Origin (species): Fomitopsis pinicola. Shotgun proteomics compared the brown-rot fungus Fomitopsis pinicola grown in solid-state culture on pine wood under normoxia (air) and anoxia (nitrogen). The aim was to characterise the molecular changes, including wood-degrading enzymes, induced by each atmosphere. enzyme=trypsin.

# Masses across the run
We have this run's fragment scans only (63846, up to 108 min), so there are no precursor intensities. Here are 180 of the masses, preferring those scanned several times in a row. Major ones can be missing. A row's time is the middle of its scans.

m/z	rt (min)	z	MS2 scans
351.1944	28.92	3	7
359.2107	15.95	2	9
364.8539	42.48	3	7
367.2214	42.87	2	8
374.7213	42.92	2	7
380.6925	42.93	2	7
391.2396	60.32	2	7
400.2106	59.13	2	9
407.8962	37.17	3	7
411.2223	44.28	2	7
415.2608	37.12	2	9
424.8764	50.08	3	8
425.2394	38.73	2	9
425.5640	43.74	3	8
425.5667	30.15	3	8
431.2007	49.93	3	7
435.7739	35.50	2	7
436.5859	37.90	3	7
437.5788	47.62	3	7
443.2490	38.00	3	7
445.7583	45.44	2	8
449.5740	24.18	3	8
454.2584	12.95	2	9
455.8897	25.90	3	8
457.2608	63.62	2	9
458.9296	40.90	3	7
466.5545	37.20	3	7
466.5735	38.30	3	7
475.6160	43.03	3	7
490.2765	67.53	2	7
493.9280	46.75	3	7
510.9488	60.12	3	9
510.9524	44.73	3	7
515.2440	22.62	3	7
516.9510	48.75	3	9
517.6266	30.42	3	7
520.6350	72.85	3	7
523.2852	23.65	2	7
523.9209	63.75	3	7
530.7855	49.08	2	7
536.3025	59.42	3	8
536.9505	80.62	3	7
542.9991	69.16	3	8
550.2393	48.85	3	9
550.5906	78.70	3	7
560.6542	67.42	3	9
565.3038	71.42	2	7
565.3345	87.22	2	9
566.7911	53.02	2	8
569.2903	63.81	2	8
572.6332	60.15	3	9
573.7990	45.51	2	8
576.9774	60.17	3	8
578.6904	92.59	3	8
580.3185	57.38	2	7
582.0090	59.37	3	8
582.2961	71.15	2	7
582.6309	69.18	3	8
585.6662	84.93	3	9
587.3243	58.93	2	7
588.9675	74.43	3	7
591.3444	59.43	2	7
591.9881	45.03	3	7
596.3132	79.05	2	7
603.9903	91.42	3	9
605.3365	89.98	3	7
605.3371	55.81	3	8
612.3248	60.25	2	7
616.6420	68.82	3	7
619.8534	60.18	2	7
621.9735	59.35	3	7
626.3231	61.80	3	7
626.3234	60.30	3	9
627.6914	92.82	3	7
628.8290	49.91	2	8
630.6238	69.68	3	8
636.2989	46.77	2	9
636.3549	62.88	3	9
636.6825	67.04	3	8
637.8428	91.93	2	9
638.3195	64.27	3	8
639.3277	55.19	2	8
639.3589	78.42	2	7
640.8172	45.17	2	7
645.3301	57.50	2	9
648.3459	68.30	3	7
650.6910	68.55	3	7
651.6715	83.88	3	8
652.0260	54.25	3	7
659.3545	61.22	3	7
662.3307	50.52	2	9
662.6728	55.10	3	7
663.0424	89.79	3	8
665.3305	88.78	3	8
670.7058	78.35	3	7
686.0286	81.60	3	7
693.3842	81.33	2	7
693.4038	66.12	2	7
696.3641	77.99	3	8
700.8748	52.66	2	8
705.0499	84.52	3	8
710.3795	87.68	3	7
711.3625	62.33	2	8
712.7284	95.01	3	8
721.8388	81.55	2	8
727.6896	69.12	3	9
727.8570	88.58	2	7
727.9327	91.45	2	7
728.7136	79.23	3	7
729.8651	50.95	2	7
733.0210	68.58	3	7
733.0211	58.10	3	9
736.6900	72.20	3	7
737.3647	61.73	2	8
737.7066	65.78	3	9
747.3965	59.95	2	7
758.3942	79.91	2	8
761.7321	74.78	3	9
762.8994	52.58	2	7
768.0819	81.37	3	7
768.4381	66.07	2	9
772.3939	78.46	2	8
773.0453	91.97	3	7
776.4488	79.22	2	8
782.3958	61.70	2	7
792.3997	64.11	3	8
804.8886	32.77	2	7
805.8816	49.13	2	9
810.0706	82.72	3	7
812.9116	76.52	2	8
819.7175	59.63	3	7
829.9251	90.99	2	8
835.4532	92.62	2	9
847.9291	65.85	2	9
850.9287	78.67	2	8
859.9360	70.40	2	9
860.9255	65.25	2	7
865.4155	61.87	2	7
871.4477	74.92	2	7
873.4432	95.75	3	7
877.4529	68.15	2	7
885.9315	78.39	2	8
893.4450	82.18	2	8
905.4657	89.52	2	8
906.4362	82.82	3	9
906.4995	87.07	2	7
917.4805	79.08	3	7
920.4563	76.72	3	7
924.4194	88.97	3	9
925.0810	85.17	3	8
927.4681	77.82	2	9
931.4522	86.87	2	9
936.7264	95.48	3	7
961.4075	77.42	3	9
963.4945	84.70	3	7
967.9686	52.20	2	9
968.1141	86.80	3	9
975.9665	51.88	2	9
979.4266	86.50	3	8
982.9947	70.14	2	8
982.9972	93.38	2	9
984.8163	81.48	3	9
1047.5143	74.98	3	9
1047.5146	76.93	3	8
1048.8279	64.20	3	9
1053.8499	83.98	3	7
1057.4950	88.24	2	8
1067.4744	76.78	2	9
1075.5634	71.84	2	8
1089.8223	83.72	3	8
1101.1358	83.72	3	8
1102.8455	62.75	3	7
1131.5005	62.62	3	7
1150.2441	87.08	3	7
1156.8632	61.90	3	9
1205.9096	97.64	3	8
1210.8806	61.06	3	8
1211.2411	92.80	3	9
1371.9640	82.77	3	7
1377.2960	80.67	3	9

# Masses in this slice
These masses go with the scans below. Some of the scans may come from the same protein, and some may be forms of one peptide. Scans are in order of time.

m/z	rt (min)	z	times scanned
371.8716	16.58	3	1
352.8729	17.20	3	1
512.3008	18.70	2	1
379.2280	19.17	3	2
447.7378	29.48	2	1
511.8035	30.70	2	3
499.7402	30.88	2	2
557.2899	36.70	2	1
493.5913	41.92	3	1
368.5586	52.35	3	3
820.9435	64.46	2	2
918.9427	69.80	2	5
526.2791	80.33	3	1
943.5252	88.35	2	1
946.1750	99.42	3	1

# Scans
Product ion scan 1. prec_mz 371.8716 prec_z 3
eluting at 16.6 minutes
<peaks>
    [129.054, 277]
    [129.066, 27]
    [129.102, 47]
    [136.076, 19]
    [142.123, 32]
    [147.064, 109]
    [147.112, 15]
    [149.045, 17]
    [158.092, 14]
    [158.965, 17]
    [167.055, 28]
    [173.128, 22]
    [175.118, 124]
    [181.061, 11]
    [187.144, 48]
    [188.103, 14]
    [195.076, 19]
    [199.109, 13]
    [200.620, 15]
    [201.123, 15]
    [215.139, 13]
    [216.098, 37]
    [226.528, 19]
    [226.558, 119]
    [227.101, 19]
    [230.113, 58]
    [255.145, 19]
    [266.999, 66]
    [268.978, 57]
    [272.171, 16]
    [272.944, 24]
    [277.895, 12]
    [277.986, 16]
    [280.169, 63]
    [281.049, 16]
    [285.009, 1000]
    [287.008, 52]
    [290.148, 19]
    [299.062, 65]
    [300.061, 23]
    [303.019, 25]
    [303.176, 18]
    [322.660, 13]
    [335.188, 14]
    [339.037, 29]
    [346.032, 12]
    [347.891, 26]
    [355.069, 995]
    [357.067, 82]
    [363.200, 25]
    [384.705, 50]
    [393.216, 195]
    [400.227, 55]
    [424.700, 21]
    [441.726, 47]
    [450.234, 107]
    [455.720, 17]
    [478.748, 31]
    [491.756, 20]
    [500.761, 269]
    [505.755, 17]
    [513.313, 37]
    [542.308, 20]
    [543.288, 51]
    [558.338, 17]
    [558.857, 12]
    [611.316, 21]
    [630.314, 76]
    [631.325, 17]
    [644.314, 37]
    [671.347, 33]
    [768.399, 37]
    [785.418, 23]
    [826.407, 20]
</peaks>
Explained peaks: y1 +R (175.118) | y2 +D (290.148) | y4++ +LR (280.169) | y6 +PE (785.418) | y6++ (393.216) | y7++ +N (450.234) | y8++ +T (500.761) | b2 +IT (215.139) | y1-NH3 (158.092) | y4-NH3 (542.308) | y5-NH3 (671.347) | y6-NH3 (768.399) | y6-NH3++ (384.705) | y7-NH3++ (441.726) | y8-H2O++ (491.756) | a2 (187.144) | int PELRD (611.316)
Putative peptide: ITNPELRDR
Assignment confidence: strong

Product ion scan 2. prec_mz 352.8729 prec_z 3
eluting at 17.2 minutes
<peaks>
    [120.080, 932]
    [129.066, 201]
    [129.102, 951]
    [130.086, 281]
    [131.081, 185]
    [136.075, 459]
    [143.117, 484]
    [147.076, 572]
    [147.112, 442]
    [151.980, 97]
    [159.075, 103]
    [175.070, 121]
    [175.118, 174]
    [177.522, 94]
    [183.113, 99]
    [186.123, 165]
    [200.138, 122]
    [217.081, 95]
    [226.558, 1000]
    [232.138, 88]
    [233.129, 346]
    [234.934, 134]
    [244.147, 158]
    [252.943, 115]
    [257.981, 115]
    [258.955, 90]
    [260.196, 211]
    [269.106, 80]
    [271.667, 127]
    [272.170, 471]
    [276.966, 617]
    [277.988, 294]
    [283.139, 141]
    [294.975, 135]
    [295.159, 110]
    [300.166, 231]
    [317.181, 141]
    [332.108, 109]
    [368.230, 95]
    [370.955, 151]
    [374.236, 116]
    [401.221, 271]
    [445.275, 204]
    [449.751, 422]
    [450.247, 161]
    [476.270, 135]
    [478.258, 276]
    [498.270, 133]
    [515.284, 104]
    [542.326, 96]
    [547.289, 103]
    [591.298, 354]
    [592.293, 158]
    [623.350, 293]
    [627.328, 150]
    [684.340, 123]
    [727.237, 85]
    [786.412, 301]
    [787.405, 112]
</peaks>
Explained peaks: y1 +K (147.112) | y2 +I (260.196) | y3 +N (374.236) | y4 +A (445.275) | y5 +P (542.326) | y5++ (271.667) | b5 (515.284) | y1-H2O (129.102) | y1-NH3 (130.086) | a2 (143.117)
Putative peptide: GLKDTPANIK
Assignment confidence: strong

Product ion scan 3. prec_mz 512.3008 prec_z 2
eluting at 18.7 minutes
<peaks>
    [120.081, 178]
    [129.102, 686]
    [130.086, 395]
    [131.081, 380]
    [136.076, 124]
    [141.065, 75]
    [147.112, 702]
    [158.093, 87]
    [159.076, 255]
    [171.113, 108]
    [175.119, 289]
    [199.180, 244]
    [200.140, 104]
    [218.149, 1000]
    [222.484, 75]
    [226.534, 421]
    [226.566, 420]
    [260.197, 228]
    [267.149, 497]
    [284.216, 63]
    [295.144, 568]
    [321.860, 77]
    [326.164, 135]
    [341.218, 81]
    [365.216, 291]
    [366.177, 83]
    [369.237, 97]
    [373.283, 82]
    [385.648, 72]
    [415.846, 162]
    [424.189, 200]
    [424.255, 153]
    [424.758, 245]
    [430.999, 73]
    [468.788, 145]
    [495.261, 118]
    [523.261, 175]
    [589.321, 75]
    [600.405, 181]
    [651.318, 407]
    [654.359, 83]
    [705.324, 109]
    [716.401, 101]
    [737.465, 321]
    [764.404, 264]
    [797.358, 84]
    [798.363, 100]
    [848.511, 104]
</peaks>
Explained peaks: y1 +K (147.112) | y2 +L (260.197) | y3 +L (373.283) | y5 +VQ (600.405) | y6 +H (737.465) | y6++ (369.237) | y8++ +AQ (468.788) | b2 +SA (159.076) | b4 +QH (424.189) | b5 +V (523.261) | b6 +Q (651.318) | b6++ (326.164) | b7 +L (764.404) | y1-H2O (129.102) | y1-NH3 (130.086) | y7-NH3++ (424.758) | b2-H2O (141.065) | a2 (131.081) | int VQL (341.218)
Putative peptide: SAQHVQLLK
Assignment confidence: very strong

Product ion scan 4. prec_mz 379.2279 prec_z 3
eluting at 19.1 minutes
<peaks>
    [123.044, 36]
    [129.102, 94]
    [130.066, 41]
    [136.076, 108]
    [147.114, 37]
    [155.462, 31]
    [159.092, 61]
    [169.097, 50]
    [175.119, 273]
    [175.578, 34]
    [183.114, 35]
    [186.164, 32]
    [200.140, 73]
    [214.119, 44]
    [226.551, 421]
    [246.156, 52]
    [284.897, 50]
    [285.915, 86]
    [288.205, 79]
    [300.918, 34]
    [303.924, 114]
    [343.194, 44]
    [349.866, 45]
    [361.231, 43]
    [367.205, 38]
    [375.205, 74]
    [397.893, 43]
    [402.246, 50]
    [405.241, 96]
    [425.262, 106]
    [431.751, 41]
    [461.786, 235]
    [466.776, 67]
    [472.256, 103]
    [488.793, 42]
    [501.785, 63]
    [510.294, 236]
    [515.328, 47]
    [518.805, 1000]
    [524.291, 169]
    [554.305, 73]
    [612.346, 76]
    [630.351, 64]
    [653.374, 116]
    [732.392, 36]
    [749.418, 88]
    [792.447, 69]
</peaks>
Explained peaks: y1 +R (175.119) | y2 +I (288.205) | y3 +H (425.262) | y4 +E (554.305) | y5 +V (653.374) | y6++ +R (405.241) | y7++ +I (461.786) | y8++ +N (518.805) | b2 +VN (214.119) | y6-NH3 (792.447) | y8-NH3++ (510.294)
Putative peptide: VNIRVEHIR
Assignment confidence: very strong

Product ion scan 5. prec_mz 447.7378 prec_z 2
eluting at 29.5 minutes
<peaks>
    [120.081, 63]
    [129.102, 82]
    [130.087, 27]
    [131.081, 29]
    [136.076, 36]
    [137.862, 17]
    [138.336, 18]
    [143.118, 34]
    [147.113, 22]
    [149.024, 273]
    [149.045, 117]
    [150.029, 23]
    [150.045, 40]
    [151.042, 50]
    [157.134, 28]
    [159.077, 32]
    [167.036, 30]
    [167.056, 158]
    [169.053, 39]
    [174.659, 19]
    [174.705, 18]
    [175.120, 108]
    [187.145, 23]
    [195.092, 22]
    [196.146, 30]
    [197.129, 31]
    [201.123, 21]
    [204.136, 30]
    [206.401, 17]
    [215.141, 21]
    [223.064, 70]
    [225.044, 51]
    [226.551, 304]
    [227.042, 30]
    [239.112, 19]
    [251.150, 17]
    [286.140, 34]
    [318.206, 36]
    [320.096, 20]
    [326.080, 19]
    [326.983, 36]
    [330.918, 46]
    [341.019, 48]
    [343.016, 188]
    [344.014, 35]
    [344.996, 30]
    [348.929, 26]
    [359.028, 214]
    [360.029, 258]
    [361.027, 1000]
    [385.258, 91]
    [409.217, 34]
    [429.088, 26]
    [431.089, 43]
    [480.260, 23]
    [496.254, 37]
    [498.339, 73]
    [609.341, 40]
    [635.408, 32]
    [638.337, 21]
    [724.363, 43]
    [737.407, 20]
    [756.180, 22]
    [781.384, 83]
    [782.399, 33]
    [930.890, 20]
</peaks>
Explained peaks: y1 +R (175.120) | y3 +YA (409.217) | y4 +S (496.254) | y5 +I (609.341) | y6 +D (724.363) | y7 +G (781.384) | b3 +LGD (286.140) | a2 (143.118) | immonium Y (136.076)
Putative peptide: LGDISYAR
Assignment confidence: strong

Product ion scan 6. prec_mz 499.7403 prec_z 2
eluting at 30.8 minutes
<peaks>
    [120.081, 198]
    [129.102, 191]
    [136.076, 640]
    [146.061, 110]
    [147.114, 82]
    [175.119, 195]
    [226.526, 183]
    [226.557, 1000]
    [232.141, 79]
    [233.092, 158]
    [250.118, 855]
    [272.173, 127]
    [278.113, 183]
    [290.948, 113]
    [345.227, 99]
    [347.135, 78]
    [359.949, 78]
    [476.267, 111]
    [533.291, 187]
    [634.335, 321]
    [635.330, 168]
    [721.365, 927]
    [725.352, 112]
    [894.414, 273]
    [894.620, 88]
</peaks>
Explained peaks: y1 +R (175.119) | y2 +G (232.141) | y3 +L (345.227) | y4 +M (476.267) | y5 +G (533.291) | y6 +T (634.335) | y7 +S (721.365) | b2 +NY (278.113) | b3-H2O (347.135) | a2 (250.118) | immonium Y (136.076)
Putative peptide: NYSTGMLGR
Assignment confidence: very strong

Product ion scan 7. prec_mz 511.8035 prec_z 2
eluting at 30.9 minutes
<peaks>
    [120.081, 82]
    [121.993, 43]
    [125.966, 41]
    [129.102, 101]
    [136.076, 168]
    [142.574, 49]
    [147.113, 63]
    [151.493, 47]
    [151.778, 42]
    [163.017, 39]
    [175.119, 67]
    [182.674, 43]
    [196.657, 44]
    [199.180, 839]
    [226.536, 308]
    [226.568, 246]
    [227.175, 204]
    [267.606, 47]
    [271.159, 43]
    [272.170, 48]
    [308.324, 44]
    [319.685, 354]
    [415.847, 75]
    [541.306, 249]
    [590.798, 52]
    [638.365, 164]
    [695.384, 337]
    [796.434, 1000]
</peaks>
Explained peaks: y1 +R (175.119) | y2 +P (272.170) | y5 +PAT (541.306) | y5++ (271.159) | y6 +P (638.365) | y6++ (319.685) | y7 +G (695.384) | y8 +T (796.434) | b2 +LI (227.175) | a2 (199.180)
Putative peptide: LITGPPATPR
Assignment confidence: very strong

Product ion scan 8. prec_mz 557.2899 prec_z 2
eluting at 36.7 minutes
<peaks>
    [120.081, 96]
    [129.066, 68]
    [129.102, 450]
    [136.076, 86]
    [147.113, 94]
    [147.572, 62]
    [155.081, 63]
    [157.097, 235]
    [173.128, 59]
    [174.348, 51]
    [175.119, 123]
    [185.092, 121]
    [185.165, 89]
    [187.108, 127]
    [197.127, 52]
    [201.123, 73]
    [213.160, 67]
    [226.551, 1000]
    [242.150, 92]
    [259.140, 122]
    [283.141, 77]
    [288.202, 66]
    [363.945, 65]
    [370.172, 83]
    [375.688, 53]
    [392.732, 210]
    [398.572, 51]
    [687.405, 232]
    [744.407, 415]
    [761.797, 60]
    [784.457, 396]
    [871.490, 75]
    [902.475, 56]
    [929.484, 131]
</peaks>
Explained peaks: y1 +R (175.119) | y2 +L (288.202) | y6 (744.407) | y8 +GQ (929.484) | b2 +SP (185.092) | b4 +GQ (370.172) | a2 (157.097) | int PGQ (283.141)
Putative peptide: SPGQPVMELR
Assignment confidence: moderate

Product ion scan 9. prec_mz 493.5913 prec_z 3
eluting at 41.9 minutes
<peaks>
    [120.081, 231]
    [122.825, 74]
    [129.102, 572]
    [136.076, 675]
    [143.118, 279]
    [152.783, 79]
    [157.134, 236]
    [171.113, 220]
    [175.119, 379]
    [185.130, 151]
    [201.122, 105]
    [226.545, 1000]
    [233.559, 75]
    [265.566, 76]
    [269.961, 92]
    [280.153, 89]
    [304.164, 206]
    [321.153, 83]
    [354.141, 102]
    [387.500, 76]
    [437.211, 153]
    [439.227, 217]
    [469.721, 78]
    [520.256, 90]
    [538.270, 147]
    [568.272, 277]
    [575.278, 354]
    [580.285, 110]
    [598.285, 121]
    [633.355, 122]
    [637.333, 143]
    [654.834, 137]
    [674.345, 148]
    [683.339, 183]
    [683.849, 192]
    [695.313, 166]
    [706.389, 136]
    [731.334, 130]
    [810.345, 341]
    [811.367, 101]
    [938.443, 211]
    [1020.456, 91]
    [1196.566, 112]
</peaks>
Explained peaks: y1 +R (175.119) | y4 +YQN (580.285) | y5 +D (695.313) | y6 +D (810.345) | y7 +K (938.443) | y7++ (469.721) | y10++ +GSL (598.285) | y11++ +L (654.834) | y12++ +G (683.339) | b2 +LG (171.113) | y12-H2O++ (674.345) | a2 (143.118) | immonium Y (136.076)
Putative peptide: LGLGSLKDDYQNR
Assignment confidence: very strong

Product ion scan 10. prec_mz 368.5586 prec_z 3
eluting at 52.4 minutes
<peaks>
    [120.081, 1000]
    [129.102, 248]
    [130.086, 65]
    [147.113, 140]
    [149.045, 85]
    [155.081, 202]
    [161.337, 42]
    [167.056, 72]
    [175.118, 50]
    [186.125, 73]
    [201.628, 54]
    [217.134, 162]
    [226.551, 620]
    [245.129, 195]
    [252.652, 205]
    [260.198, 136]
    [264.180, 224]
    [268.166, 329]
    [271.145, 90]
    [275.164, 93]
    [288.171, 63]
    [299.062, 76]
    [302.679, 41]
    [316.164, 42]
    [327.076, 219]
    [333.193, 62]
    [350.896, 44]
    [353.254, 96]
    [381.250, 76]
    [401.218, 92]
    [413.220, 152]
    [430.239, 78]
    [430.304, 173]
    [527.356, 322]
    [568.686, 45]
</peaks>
Explained peaks: y1 +K (147.113) | y2 +I (260.198) | y4 +GL (430.304) | y5 +P (527.356) | y5++ (264.180) | b2 +GK (186.125) | b4 +PF (430.239) | y1-H2O (129.102) | y1-NH3 (130.086) | b4-NH3 (413.220) | int PG (155.081) | int PF-CO (217.134) | int PF (245.129) | int PGL (268.166) | int PGLI (381.250) | immonium F (120.081)
Putative peptide: GKPFFPGLIK
Assignment confidence: very strong

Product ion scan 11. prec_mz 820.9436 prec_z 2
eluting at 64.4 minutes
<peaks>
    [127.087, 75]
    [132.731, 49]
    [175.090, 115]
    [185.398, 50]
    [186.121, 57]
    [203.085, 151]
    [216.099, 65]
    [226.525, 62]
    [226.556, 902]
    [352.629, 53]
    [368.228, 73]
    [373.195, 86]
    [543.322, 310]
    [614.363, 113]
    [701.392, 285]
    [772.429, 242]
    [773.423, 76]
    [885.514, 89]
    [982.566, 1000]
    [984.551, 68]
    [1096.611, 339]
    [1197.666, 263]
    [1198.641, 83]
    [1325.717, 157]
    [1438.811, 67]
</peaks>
Explained peaks: y5 (543.322) | y6 +A (614.363) | y7 +S (701.392) | y8 +A (772.429) | y9 +L (885.514) | y10 +P (982.566) | y11 +N (1096.611) | y12 +T (1197.666) | y14 +GA (1325.717) | y15 +L (1438.811) | b2 +AM (203.085) | b4 +LG (373.195) | a2 (175.090) | int TN (216.099)
Putative peptide: AMLGATNPLASAPGTIR
Assignment confidence: very strong

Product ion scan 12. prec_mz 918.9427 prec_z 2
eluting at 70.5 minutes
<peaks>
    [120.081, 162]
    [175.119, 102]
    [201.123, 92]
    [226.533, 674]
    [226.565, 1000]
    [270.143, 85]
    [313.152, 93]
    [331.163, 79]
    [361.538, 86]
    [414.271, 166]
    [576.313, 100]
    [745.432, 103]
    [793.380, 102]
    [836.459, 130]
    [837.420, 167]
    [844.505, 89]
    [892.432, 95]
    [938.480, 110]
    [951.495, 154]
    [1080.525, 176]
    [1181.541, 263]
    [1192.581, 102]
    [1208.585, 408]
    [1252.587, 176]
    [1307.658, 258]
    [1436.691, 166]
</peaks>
Explained peaks: none
Putative peptide: not identified
Seems to contain ions of: ATGTAEVQEDFISNLSR/2 at m/z 919.45, with y1 (175.119) | b4 (331.163) | y5 (576.313) | y7 (836.459) | y8 (951.495) | y9 (1080.525) | y10 (1208.585) | y11 (1307.658)

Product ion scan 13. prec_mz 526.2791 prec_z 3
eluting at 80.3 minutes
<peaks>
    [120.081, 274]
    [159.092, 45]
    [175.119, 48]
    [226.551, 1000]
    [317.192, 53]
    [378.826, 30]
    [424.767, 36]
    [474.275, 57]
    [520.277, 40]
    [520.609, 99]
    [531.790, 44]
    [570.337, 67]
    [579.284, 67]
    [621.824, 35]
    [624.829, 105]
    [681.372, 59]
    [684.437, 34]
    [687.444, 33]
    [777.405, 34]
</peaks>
Explained peaks: y1 +R (175.119) | y3 +AA (317.192) | y5 +FD (579.284) | y8++ +RLV (474.275) | y9++ +D (531.790) | y10++ +W (624.829) | y11++ +L (681.372) | b10-H2O++ (621.824) | parent-H2O+++ (520.277) | parent-NH3+++ (520.609) | immonium F (120.081) | immonium W (159.092)
Putative peptide: QSLWDRLVFDAAR
Assignment confidence: very strong

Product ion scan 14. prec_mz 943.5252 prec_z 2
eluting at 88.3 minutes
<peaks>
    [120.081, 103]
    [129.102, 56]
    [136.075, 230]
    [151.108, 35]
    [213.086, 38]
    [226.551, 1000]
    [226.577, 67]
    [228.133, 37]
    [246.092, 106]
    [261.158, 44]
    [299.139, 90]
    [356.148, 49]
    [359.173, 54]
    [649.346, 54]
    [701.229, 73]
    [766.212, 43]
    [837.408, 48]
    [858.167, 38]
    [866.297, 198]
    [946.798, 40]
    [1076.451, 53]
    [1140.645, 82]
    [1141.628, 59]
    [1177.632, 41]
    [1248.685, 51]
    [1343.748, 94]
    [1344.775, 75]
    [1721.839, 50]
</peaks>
Explained peaks: y7 (649.346) | y14 (1343.748) | b2 +MN (246.092) | b3 +I (359.173) | y1-H2O (129.102)
Putative peptide: MNILAPNLSAIVGTTTAAK
Assignment confidence: weak

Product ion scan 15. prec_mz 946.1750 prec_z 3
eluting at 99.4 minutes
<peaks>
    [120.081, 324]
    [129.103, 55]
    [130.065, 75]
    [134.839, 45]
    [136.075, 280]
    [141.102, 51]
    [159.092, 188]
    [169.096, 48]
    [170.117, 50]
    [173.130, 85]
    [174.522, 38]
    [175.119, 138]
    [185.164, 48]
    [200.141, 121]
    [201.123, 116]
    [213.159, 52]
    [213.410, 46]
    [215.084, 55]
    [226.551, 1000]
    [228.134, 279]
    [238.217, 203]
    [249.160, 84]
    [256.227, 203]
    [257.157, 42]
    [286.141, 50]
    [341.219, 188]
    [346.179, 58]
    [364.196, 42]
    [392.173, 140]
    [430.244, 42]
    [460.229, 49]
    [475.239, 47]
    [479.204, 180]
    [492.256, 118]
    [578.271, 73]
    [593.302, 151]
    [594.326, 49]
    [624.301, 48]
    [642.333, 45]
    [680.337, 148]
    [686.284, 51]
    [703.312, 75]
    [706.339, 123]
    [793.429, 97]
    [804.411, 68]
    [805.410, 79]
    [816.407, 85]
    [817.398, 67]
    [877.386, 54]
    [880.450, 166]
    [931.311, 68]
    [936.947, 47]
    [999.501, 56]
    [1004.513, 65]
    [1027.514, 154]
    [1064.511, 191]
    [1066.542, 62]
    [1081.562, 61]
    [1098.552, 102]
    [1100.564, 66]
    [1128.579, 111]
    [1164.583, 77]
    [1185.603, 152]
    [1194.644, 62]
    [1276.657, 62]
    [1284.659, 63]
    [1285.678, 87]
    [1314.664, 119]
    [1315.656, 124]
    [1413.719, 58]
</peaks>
Explained peaks: y1 +R (175.119) | y4 +PYG (492.256) | y5 +T (593.302) | y6 +S (680.337) | y7 +L (793.429) | y8 +S (880.450) | y9 +F (1027.514) | y10 +A (1098.552) | y11 +S (1185.603) | y12 +V (1284.659) | b2 +NL (228.134) | b3 +L (341.219) | a2 (200.141) | int STP (286.141) | immonium F (120.081) | immonium Y (136.075)
Putative peptide: NLLPLSNAISSLDTIVSAFSLSTPYGR
Assignment confidence: strong

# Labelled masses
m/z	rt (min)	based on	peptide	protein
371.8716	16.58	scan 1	ITNPELRDR	AMP-dependent synthetase/ligase domain-containing protein (S8FPD4)
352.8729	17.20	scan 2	GLKDTPANIK	Flavin reductase like domain-containing protein (S8E783)
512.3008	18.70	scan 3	SAQHVQLLK	AMP-dependent synthetase/ligase domain-containing protein (S8FPD4)
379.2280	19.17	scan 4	VNIRVEHIR	Ribosomal protein L21e (S8E7S7)
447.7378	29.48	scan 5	LGDISYAR	Flavin reductase like domain-containing protein (S8E783)
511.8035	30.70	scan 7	LITGPPATPR	AMP-dependent synthetase/ligase domain-containing protein (S8FPD4)
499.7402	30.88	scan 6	NYSTGMLGR	AMP-dependent synthetase/ligase domain-containing protein (S8FPD4)
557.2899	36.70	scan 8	SPGQPVMELR (uncertain)	WD40 repeat-like protein (S8EL72), if the peptide is right
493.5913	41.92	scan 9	LGLGSLKDDYQNR	WD40 repeat-like protein (S8EL72)
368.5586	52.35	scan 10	GKPFFPGLIK	Nucleoside diphosphate kinase (S8ESH9)
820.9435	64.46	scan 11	AMLGATNPLASAPGTIR	Nucleoside diphosphate kinase (S8ESH9)
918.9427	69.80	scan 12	unknown	-
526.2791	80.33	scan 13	QSLWDRLVFDAAR	AMP-dependent synthetase/ligase domain-containing protein (S8FPD4)
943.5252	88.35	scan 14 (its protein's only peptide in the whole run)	MNILAPNLSAIVGTTTAAK (uncertain)	Nop domain-containing protein (A0A165SYV6), if the peptide is right (rests on one peptide)
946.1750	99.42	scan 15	NLLPLSNAISSLDTIVSAFSLSTPYGR	AMP-dependent synthetase/ligase domain-containing protein (S8FPD4)

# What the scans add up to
- Scans 1, 3, 6, 7, 13 and 15: 6 peptides of AMP-dependent synthetase/ligase domain-containing protein (FOMPIDRAFT_1023925, S8FPD4, Fomitopsis schrenkii). These scans cover residues 61-69, 100-108, 213-221, 277-303, 324-333 and 404-416 of its 581 residues.
- Scans 2 and 5: 2 peptides of Flavin reductase like domain-containing protein (FOMPIDRAFT_1036692, S8E783, Fomitopsis schrenkii). These scans cover residues 111-120 and 231-238 of its 264 residues.
- Scans 10 and 11: 2 peptides of Nucleoside diphosphate kinase (FOMPIDRAFT_1021070, S8ESH9, Fomitopsis schrenkii). These scans cover residues 58-67 and 90-106 of its 152 residues.